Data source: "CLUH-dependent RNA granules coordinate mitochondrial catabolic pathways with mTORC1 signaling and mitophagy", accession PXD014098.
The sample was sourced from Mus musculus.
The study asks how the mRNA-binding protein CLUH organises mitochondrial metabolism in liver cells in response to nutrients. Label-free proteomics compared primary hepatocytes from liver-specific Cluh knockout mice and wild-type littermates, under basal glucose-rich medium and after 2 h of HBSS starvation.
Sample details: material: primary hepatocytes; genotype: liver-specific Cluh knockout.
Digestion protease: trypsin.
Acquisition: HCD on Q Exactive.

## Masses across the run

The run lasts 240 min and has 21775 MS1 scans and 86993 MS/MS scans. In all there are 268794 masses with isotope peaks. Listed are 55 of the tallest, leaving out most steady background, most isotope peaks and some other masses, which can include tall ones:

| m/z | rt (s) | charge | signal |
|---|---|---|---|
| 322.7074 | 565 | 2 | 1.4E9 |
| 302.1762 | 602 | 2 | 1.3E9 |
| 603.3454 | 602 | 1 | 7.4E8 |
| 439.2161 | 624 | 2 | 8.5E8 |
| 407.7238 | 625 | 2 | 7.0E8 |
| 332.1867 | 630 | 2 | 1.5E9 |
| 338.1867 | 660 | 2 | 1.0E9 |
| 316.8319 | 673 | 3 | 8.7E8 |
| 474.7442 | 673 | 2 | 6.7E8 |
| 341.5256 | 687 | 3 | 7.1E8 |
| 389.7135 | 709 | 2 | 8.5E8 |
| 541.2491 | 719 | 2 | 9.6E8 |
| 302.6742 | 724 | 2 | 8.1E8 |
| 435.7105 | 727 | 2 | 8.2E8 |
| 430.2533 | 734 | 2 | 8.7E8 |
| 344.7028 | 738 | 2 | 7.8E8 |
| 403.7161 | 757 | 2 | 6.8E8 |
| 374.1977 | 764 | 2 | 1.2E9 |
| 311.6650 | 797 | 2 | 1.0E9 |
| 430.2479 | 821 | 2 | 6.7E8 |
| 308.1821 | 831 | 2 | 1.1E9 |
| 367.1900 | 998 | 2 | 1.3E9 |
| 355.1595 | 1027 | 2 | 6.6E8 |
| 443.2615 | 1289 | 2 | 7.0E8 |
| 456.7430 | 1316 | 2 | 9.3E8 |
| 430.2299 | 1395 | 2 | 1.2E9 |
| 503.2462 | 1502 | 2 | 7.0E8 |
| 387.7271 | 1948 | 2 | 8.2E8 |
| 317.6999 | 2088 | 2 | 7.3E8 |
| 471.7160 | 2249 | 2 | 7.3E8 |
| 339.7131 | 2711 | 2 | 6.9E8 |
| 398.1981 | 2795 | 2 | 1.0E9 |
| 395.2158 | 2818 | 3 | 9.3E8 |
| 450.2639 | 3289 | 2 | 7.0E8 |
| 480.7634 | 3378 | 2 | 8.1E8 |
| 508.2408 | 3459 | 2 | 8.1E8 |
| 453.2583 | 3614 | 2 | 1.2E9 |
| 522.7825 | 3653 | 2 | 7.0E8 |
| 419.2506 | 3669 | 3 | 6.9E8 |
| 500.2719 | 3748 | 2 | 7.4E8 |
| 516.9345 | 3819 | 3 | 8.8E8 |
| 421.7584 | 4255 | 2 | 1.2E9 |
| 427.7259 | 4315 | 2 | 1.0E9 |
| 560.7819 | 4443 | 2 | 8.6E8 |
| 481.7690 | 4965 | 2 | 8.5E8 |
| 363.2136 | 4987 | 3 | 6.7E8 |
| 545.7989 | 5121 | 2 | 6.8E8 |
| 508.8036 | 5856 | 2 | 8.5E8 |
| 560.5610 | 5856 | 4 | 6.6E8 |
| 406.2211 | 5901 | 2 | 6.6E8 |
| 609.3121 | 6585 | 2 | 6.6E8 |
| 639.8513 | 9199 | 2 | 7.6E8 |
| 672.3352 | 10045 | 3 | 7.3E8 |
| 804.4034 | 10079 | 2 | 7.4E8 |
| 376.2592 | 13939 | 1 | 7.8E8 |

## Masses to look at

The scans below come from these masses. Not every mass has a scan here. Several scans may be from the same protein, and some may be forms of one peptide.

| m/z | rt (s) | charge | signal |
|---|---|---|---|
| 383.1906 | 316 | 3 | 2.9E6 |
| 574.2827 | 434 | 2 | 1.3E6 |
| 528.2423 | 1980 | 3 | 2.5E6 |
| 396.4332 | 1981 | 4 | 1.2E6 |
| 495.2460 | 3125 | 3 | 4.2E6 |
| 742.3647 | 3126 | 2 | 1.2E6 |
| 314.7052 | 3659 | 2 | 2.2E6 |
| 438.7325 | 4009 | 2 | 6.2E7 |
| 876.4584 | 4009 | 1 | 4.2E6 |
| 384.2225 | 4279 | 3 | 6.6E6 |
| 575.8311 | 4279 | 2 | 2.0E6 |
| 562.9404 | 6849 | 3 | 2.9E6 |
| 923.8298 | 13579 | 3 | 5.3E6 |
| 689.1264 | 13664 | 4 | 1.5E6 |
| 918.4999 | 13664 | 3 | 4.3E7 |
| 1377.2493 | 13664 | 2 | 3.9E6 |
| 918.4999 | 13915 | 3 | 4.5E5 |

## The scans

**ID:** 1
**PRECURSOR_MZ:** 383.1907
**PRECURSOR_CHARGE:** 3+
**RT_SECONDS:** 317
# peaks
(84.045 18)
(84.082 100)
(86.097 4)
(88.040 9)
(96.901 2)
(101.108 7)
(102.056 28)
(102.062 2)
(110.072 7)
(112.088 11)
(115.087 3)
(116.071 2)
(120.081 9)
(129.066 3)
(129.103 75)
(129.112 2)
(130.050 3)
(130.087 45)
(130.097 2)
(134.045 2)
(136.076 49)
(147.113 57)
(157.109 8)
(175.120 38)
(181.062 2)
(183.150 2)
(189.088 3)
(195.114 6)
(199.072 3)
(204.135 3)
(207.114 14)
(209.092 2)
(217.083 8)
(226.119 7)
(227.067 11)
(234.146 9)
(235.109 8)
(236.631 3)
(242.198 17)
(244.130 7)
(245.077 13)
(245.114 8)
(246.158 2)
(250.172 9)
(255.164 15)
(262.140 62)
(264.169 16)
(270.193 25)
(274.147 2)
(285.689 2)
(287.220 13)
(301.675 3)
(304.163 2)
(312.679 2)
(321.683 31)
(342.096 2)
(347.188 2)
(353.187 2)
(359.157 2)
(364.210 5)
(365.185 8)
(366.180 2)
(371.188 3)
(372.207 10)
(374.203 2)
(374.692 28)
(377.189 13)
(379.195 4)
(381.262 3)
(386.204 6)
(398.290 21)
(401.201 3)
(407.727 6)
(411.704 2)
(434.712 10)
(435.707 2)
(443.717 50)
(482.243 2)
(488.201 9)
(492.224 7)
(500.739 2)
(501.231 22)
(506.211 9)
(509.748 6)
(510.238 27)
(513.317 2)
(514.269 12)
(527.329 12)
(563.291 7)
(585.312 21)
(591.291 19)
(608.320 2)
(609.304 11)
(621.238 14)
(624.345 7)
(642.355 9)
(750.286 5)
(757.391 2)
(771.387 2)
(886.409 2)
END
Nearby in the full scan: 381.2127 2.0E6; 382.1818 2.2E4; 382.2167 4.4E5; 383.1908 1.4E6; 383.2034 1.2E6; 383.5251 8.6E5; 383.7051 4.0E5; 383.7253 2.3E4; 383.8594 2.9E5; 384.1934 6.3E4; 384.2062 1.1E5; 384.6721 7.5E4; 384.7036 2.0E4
Proposed sequence: RIKEDEDDK
Certainty: 99%
Could also be: none in contention
Protein: Endoplasmin (Hsp90b1, P08113)
Assignments: 84.082 = imm(K-NH3), 129.103 = y1-H2O, 262.140 = y2, 147.113 = y1, 443.717 = b7²⁺, 130.087 = y1-NH3, 321.683 = b5²⁺, 102.056 = imm(E), 270.193 = b2, 501.231 = b8²⁺, 398.290 = b3, 84.045 = imm(E-H2O), 242.198 = a2, 264.169 = b4²⁺, 255.164 = b4-H2O²⁺, 621.238 = y5, 377.189 = precursor-H2O³⁺, 245.077 = internal ED, 527.329 = b4, 112.088 = imm(R-NH3), 227.067 = internal ED-H2O, 434.712 = b7-H2O²⁺, 506.211 = y4, 488.201 = y4-H2O, 642.355 = b5, 88.040 = imm(D), 217.083 = internal ED-CO, 245.114 = y2-NH3, 624.345 = b5-H2O, 101.108 = imm(K), 492.224 = b8-H2O²⁺, 244.130 = y2-H2O, 386.204 = b6²⁺, 750.286 = y6, 86.097 = imm(L/I), 381.262 = b3-NH3, 189.088 = y3²⁺, 129.112 = a1, 312.679 = b5-H2O²⁺, 359.157 = y3-H2O

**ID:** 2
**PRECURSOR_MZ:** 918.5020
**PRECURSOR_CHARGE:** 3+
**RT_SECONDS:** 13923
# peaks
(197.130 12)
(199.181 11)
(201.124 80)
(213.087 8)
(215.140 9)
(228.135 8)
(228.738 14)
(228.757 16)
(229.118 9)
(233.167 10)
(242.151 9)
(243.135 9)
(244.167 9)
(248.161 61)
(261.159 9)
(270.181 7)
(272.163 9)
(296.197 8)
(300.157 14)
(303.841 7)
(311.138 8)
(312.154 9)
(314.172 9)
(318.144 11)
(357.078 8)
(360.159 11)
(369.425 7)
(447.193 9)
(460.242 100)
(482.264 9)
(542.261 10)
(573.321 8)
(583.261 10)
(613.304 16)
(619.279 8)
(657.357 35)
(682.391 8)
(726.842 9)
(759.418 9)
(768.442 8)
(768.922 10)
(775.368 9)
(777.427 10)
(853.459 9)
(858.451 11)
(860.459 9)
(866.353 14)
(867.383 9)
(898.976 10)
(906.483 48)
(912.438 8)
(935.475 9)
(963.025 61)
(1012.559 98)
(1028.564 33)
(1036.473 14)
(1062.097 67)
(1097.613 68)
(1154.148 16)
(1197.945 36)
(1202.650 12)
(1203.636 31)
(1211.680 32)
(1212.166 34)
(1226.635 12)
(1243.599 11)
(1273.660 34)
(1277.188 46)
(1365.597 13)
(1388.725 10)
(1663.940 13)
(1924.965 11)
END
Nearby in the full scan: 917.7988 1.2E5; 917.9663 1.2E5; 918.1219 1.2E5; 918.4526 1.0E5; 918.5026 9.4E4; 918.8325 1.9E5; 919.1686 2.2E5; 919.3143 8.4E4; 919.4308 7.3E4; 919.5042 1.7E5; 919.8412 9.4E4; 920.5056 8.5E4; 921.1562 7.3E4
Proposed sequence: TVMDLAVVLFETATLRSGYLLPDTK
Certainty: 98%
Could also be: none in contention
Protein: Endoplasmin (Hsp90b1, P08113)
Assignments: 460.242 = y4, 1012.559 = y18²⁺, 201.124 = b2, 1097.613 = y20²⁺, 1062.097 = y19²⁺, 248.161 = y2, 963.025 = y17²⁺, 1277.188 = y23²⁺, 1211.680 = y22²⁺, 613.304 = b6-H2O, 1154.148 = y21²⁺, 300.157 = internal DLA, 197.130 = internal TL-H2O, 1202.650 = y22-H2O²⁺, 360.159 = internal MDL, 542.261 = b5-H2O, 233.167 = internal LF-CO, 759.418 = y14-H2O²⁺, 215.140 = internal TL, 261.159 = internal LF, 447.193 = b4, 229.118 = internal DL, 682.391 = y12²⁺, 213.087 = internal PD, 573.321 = y5, 270.181 = internal AVV

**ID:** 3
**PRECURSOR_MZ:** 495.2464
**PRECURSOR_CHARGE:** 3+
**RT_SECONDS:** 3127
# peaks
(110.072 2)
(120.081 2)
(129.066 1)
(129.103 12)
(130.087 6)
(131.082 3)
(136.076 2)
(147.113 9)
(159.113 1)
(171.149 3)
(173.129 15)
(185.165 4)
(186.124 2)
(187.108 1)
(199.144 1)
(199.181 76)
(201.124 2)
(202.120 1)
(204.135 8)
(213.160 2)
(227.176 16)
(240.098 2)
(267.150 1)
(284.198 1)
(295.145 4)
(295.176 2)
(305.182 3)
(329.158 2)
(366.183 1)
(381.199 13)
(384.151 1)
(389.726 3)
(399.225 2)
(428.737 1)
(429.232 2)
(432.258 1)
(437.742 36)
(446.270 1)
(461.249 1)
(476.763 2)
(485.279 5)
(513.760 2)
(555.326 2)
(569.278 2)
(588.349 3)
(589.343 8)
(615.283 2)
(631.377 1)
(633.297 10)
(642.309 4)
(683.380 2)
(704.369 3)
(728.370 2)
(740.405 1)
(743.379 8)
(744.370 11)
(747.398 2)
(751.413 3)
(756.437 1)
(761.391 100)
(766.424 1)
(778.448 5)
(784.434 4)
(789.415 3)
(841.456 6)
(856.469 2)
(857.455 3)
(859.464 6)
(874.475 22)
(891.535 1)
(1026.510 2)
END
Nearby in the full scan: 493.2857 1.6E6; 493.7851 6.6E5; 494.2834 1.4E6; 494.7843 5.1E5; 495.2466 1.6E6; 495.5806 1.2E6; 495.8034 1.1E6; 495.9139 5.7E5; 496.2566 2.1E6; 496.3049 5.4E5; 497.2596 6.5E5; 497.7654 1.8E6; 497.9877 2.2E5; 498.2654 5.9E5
Proposed sequence: SIEQSGMYGVREK
Certainty: 90%
Could also be: none in contention
Protein: Protein CEBPZOS (Cebpzos, Q8BTE5)
Assignments: 173.129 = a2, 129.103 = y1-H2O, 633.297 = y11-H2O²⁺, 147.113 = y1, 130.087 = y1-NH3, 642.309 = y11²⁺, 751.413 = y6, 588.349 = y5, 1026.510 = y9, 201.124 = b2, 569.278 = y10-NH3²⁺, 136.076 = imm(Y), 513.760 = y9²⁺, 432.258 = y3

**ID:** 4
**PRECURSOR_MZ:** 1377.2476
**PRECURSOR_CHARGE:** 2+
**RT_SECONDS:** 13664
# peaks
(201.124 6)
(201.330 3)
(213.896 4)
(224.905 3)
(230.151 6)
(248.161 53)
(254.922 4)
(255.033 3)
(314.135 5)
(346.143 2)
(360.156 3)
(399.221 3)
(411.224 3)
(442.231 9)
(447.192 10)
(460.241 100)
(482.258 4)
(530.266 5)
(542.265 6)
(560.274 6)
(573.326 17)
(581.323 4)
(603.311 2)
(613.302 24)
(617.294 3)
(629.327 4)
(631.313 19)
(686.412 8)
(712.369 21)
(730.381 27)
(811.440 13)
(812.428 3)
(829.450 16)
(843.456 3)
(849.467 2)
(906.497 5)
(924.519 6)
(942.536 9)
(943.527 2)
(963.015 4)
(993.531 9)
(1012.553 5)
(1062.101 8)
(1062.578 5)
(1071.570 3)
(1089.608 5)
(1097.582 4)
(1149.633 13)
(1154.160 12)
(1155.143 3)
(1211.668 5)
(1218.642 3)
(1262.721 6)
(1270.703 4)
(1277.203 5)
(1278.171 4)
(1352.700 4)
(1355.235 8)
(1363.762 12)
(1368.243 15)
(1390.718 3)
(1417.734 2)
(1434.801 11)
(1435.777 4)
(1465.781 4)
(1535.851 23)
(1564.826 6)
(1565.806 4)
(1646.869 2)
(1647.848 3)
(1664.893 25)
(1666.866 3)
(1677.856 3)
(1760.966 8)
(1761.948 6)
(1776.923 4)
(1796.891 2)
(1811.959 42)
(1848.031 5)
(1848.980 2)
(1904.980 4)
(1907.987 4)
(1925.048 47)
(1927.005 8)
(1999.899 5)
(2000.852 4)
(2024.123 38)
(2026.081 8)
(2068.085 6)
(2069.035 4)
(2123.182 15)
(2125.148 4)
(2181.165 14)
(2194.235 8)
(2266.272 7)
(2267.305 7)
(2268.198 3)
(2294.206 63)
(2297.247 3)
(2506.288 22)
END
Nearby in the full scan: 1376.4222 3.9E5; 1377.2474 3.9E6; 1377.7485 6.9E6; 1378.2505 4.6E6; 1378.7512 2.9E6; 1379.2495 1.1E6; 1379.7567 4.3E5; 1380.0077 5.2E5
The same neutral mass as scan 2, in a different charge state, but 4 min earlier. Shared peaks include that scan's y4, y5, y17²⁺, y18²⁺, y19²⁺, y21²⁺, y22²⁺ and y23²⁺.
Proposed sequence: TVMDLAVVLFETATLRSGYLLPDTK
Certainty: 99%
Could also be: none in contention
Protein: Endoplasmin (Hsp90b1, P08113)
Assignments: 460.241 = y4, 248.161 = y2, 1925.048 = y17, 1811.959 = y16, 2024.123 = y18, 730.381 = b7, 1664.893 = y15, 613.302 = b6-H2O, 1535.851 = y14, 712.369 = b7-H2O, 631.313 = b6, 573.326 = y5, 829.450 = b8, 1368.243 = precursor-H2O²⁺, 2123.182 = y19, 2181.165 = b20, 1149.633 = y10, 811.440 = b8-H2O, 1363.762 = y12, 1154.160 = y21²⁺, 1434.801 = y13, 447.192 = b4, 942.536 = b9, 993.531 = y9, 442.231 = y4-H2O, 2194.235 = y20, 1760.966 = b16, 686.412 = y6, 1062.101 = y19²⁺, 924.519 = b9-H2O, 201.124 = b2, 2068.085 = b19, 560.274 = b5, 230.151 = y2-H2O, 542.265 = b5-H2O, 1262.721 = y11, 1089.608 = b10, 906.497 = y8, 314.135 = internal PDT, 1012.553 = y18²⁺, 1277.203 = y23²⁺, 1211.668 = y22²⁺, 963.015 = y17²⁺, 1218.642 = b11, 1390.718 = b13, 1647.848 = y15-NH3, 1646.869 = y15-H2O, 346.143 = internal VMD, 849.467 = y7

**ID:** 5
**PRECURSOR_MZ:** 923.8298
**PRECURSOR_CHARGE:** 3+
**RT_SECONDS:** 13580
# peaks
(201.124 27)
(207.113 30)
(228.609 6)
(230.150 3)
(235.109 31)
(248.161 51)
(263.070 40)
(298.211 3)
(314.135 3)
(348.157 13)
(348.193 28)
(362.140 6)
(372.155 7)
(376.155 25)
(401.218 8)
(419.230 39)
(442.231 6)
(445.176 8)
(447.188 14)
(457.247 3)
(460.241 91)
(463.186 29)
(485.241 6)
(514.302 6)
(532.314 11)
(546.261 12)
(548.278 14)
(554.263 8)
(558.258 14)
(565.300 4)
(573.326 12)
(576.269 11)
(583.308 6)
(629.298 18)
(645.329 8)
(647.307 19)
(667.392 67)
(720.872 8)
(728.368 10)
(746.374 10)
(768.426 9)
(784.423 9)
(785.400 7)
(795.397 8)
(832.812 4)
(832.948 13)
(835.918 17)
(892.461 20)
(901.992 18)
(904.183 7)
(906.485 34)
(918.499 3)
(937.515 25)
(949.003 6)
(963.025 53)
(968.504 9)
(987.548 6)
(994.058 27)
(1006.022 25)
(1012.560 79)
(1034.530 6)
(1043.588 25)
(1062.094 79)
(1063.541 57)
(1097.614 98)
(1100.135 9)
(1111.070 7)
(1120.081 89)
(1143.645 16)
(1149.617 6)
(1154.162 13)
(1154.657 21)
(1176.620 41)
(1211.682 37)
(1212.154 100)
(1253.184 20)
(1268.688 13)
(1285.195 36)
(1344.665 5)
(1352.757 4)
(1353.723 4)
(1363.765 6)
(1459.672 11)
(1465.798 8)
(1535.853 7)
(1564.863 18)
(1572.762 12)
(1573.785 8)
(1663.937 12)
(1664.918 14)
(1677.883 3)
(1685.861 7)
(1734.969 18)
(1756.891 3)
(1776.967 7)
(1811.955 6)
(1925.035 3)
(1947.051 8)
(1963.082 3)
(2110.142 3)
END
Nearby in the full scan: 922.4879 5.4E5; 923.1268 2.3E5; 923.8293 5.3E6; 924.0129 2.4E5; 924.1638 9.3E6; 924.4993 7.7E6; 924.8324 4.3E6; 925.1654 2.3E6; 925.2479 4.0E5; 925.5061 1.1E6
Against scan 2, this peptide measures about 15.98 Da heavier. The peaks in common include scan 2's y4, y5, y17²⁺, y18²⁺, y19²⁺, y20²⁺, y21²⁺ and y22²⁺. Moved by the same mass, divided by the ion's charge: that scan's b4 to 463.186, y23²⁺ to 1285.195.
Proposed sequence: TVM[Oxidation]DLAVVLFETATLRSGYLLPDTK
Certainty: 99%
Could also be: none in contention
Protein: Endoplasmin (Hsp90b1, P08113)
Assignments: 1097.614 = y20²⁺, 460.241 = y4, 1012.560 = y18²⁺, 1062.094 = y19²⁺, 963.025 = y17²⁺, 248.161 = y2, 263.070 = internal M[Oxidation]D, 1211.682 = y22²⁺, 1285.195 = y23²⁺, 906.485 = y8, 463.186 = b4, 201.124 = b2, 376.155 = internal M[Oxidation]DL, 1154.657 = y21²⁺ 13C, 1253.184 = y23-CH4SO²⁺, 647.307 = b6, 629.298 = b6-H2O, 548.278 = a5, 558.258 = b5-H2O, 348.157 = b3, 832.948 = y15²⁺, 1154.162 = y21²⁺, 573.326 = y5, 576.269 = b5, 746.374 = b7, 728.368 = b7-H2O, 768.426 = y14²⁺, 445.176 = b4-H2O, 1776.967 = b16, 1535.853 = y14, 362.140 = internal VM[Oxidation]D, 1149.617 = y10, 1363.765 = y12, 442.231 = y4-H2O, 1811.955 = y16, 583.308 = b6-CH4SO, 314.135 = internal PDT, 1925.035 = y17, 230.150 = y2-H2O

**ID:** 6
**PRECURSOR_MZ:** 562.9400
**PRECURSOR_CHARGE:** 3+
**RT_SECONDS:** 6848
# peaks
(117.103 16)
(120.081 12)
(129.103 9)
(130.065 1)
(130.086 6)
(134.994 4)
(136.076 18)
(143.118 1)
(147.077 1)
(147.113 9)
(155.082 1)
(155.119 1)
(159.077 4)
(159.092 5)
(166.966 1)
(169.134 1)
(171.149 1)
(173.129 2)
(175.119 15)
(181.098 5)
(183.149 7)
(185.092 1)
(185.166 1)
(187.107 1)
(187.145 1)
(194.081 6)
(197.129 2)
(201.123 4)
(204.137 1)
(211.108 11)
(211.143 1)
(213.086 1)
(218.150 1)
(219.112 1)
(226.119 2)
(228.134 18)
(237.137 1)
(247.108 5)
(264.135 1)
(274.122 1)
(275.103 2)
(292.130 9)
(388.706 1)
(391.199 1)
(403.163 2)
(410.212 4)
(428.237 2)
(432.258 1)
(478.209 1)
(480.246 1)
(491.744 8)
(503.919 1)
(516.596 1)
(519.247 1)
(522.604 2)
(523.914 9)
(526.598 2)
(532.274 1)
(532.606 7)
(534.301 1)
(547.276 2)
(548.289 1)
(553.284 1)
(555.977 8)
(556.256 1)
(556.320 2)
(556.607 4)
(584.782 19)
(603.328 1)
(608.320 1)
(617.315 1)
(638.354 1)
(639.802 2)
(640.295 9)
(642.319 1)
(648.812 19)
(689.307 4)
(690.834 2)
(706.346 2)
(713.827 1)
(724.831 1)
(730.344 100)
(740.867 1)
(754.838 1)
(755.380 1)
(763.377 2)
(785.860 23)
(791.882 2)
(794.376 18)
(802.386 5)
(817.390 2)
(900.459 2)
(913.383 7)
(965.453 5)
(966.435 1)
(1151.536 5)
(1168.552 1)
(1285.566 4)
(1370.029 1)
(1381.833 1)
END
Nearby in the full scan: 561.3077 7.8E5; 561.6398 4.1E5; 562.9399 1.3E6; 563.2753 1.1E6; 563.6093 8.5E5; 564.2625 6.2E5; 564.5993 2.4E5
Proposed sequence: VQYQWYLMERDR
Certainty: 99%
Could also be: none in contention
Protein: NADH dehydrogenase [ubiquinone] 1 alpha subcomplex subunit 1 (Ndufa1, O35683)
Assignments: 730.344 = y10²⁺, 785.860 = y11-NH3²⁺, 648.812 = y9²⁺, 584.782 = y8²⁺, 228.134 = b2, 136.076 = imm(Y), 794.376 = y11²⁺, 175.119 = y1, 211.108 = b2-NH3, 292.130 = internal QY, 640.295 = y9-NH3²⁺, 491.744 = y7²⁺, 1151.536 = y8-NH3, 802.386 = y6-NH3, 159.092 = imm(W), 965.453 = y7-NH3, 689.307 = y5-NH3, 410.212 = y6²⁺, 428.237 = y3-H2O, 639.802 = y9-H2O²⁺, 1168.552 = y8, 391.199 = b3, 478.209 = internal YQW, 264.135 = internal QY-CO

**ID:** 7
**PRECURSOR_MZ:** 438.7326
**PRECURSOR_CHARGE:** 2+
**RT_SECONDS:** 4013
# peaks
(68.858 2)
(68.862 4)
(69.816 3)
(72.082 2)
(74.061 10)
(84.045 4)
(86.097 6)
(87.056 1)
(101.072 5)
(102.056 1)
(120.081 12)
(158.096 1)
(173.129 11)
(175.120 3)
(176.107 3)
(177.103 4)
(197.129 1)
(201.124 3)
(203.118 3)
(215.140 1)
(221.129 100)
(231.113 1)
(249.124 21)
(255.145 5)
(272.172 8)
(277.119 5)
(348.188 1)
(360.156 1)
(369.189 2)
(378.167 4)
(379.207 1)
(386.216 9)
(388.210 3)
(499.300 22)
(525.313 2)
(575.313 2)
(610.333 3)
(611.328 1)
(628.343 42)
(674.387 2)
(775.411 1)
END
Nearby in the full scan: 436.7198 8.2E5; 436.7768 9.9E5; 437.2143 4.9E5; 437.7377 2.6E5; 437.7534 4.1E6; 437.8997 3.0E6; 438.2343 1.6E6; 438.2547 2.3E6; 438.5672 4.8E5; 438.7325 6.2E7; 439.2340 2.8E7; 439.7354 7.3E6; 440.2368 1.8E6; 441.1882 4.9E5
Proposed sequence: TFEINPR
Certainty: 99%
Could also be: none in contention
Protein: Endoplasmin (Hsp90b1, P08113)
Assignments: 221.129 = a2, 628.343 = y5, 499.300 = y4, 249.124 = b2, 120.081 = imm(F), 74.061 = a1, 386.216 = y3, 272.172 = y2, 86.097 = imm(L/I), 255.145 = y2-NH3, 277.119 = internal FE, 378.167 = b3, 84.045 = imm(E-H2O), 610.333 = y5-H2O, 175.120 = y1, 388.210 = y6²⁺, 369.189 = y3-NH3, 102.056 = imm(E), 87.056 = imm(N), 231.113 = b2-H2O, 360.156 = b3-H2O, 379.207 = y6-H2O²⁺, 775.411 = y6

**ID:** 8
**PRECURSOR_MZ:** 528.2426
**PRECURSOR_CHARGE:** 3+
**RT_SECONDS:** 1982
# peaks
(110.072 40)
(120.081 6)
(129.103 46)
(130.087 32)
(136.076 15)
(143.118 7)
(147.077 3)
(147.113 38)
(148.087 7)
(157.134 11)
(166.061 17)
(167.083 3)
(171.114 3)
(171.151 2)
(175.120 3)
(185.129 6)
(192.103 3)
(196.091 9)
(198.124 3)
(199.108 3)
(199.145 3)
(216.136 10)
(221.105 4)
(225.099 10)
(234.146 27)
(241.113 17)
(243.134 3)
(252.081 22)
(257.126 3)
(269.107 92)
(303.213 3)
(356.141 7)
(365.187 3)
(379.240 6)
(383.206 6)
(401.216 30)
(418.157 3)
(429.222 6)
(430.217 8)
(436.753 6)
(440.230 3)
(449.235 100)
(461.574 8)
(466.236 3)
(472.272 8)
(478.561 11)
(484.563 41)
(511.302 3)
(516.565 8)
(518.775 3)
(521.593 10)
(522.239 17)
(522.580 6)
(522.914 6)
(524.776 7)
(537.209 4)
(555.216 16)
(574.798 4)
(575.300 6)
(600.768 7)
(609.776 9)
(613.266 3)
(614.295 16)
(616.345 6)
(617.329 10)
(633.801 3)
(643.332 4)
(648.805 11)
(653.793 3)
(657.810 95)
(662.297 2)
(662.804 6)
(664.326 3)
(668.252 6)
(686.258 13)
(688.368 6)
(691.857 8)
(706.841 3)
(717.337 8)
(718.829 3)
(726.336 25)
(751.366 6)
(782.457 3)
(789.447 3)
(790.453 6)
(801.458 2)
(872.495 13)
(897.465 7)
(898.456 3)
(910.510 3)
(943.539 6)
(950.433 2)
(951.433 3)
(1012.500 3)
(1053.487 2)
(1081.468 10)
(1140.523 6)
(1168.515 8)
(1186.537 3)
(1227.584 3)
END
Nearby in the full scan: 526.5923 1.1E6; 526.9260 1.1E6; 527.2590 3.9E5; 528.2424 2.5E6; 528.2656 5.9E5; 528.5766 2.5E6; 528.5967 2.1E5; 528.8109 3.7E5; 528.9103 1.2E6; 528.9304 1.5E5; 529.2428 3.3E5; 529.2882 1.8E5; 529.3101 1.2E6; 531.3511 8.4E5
Proposed sequence: MHSSQDFRQTMSK
Certainty: 99%
Could also be: none in contention
Protein: Protein CEBPZOS (Cebpzos, Q8BTE5)
Assignments: 449.235 = y7²⁺, 657.810 = y11²⁺, 269.107 = b2, 129.103 = y1-H2O, 484.563 = y12³⁺, 110.072 = imm(H), 147.113 = y1, 130.087 = y1-NH3, 234.146 = y2, 726.336 = y12²⁺, 522.239 = precursor-H2O³⁺, 241.113 = a2, 614.295 = y10²⁺, 686.258 = b6, 648.805 = y11-H2O²⁺, 225.099 = internal HS, 216.136 = y2-H2O, 609.776 = b10²⁺, 717.337 = y12-H2O²⁺, 356.141 = b3, 897.465 = y7, 600.768 = b10-H2O²⁺, 668.252 = b6-H2O, 120.081 = imm(F), 440.230 = y7-H2O²⁺, 418.157 = internal SSQD, 466.236 = y4, 365.187 = y3, 1227.584 = y10, 1012.500 = y8
Probably mixed in: LADGGRLVQK, 2+, precursor 528.81. Ions: 185.129 = b2, 782.457 = b8, 872.495 = y8, 910.510 = b9, 943.539 = y9

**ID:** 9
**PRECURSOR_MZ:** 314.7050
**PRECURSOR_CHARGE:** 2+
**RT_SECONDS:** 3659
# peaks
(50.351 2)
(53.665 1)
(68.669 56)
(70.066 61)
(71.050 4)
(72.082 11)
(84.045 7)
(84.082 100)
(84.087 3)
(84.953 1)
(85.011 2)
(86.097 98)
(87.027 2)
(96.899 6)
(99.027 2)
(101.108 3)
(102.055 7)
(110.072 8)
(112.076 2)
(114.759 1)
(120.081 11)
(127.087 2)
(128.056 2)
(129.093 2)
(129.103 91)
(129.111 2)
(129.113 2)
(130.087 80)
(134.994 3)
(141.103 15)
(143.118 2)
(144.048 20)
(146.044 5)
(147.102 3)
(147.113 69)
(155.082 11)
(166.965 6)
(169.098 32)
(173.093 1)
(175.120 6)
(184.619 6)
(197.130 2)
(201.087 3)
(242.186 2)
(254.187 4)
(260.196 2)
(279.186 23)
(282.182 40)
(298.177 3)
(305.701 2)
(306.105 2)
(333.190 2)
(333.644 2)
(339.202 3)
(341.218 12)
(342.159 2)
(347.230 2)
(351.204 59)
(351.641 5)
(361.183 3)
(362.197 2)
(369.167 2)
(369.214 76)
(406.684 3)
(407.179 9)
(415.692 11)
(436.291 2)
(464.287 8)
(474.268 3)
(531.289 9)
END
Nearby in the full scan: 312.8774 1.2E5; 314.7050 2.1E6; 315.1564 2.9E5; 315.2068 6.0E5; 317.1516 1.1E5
Proposed sequence: unidentified

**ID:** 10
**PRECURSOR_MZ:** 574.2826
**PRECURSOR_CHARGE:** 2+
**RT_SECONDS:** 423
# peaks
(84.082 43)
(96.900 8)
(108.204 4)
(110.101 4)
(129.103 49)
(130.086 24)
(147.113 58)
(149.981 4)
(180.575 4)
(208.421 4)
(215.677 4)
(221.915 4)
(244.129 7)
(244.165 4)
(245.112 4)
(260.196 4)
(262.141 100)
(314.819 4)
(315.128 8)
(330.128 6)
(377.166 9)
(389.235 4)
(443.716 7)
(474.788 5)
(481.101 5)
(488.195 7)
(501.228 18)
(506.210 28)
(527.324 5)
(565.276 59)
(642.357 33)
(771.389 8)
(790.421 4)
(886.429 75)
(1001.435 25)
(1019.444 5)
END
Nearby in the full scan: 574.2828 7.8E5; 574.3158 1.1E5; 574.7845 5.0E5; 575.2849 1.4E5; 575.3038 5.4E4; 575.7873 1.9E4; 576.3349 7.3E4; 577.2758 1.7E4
The same neutral mass as scan 1, in a different charge state, but 2 min later. The peaks in common include scan 1's b4, b5, b7²⁺, b8²⁺, y1, y2 and y4.
Proposed sequence: RIKEDEDDK
Certainty: 99%
Could also be: none in contention
Protein: Endoplasmin (Hsp90b1, P08113)
Assignments: 262.141 = y2, 886.429 = b7, 565.276 = precursor-H2O²⁺, 147.113 = y1, 129.103 = y1-H2O, 84.082 = imm(K-NH3), 642.357 = b5, 506.210 = y4, 1001.435 = b8, 130.086 = y1-NH3, 501.228 = b8²⁺, 377.166 = y3, 771.389 = b6, 443.716 = b7²⁺, 488.195 = y4-H2O, 244.129 = y2-H2O, 527.324 = b4, 245.112 = y2-NH3

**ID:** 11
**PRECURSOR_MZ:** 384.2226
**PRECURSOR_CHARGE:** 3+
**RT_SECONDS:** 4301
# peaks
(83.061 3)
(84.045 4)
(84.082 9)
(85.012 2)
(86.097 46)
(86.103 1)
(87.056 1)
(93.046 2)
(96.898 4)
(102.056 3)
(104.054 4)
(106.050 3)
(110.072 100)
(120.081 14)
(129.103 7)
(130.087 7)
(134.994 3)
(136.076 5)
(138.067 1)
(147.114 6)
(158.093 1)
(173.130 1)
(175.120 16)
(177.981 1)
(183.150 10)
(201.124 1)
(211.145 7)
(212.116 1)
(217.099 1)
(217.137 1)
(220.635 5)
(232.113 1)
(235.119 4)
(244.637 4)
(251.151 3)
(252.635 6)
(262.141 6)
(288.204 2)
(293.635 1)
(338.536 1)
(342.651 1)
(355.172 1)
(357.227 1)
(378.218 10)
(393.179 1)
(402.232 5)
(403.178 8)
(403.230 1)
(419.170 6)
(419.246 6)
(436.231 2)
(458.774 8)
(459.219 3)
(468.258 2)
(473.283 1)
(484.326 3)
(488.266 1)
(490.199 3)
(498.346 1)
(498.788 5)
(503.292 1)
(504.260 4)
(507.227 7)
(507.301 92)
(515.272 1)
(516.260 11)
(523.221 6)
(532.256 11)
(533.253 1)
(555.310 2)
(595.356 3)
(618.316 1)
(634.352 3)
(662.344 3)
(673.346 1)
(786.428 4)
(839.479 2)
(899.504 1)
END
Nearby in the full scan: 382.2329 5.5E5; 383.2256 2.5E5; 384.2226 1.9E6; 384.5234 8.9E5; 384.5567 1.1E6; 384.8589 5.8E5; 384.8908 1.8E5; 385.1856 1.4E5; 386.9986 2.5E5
Proposed sequence: HPLIRDMLR
Certainty: 99%
Could also be: none in contention
Protein: Endoplasmin (Hsp90b1, P08113)
Assignments: 110.072 = imm(H), 507.301 = y8²⁺, 86.097 = imm(L/I), 175.120 = y1, 516.260 = y4-H2O, 183.150 = internal PL-CO, 378.218 = precursor-H2O³⁺, 403.178 = internal RDM, 458.774 = y7²⁺, 211.145 = internal PL, 419.246 = y3, 498.788 = y8-NH3²⁺, 402.232 = y6²⁺, 104.054 = imm(M), 235.119 = b2, 786.428 = y6-NH3, 595.356 = internal PLIRD, 288.204 = y2, 338.536 = y8³⁺, 158.093 = y1-NH3, 673.346 = y5-NH3, 899.504 = y7-NH3

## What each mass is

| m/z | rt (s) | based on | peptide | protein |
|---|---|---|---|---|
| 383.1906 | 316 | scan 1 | RIKEDEDDK | Hsp90b1 |
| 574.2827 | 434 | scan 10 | RIKEDEDDK | Hsp90b1 |
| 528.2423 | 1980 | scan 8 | MHSSQDFRQTMSK | Cebpzos |
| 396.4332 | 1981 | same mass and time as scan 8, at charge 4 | MHSSQDFRQTMSK | Cebpzos |
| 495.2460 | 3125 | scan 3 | SIEQSGMYGVREK | Cebpzos |
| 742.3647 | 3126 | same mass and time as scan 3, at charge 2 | SIEQSGMYGVREK | Cebpzos |
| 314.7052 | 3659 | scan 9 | unlabelled | - |
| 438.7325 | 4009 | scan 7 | TFEINPR | Hsp90b1 |
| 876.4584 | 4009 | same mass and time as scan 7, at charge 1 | TFEINPR | Hsp90b1 |
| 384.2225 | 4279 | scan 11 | HPLIRDMLR | Hsp90b1 |
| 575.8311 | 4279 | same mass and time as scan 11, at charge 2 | HPLIRDMLR | Hsp90b1 |
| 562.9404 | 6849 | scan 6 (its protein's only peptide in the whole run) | VQYQWYLMERDR | Ndufa1 (rests on one peptide) |
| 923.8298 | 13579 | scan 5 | TVM[Oxidation]DLAVVLFETATLRSGYLLPDTK | Hsp90b1 |
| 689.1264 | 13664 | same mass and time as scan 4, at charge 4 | TVMDLAVVLFETATLRSGYLLPDTK | Hsp90b1 |
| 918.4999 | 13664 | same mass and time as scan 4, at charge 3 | TVMDLAVVLFETATLRSGYLLPDTK | Hsp90b1 |
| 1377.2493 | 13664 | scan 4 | TVMDLAVVLFETATLRSGYLLPDTK | Hsp90b1 |
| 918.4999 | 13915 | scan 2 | TVMDLAVVLFETATLRSGYLLPDTK | Hsp90b1 |

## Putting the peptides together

- Scans 1, 2, 4, 5, 7, 10 and 11: 4 peptides of Endoplasmin (Hsp90b1, P08113). These scans cover residues 684-733 of its 802 residues.
- Scans 3 and 8: 2 peptides of Protein CEBPZOS (Cebpzos, Q8BTE5). These scans cover residues 34-46 and 58-70 of its 80 residues.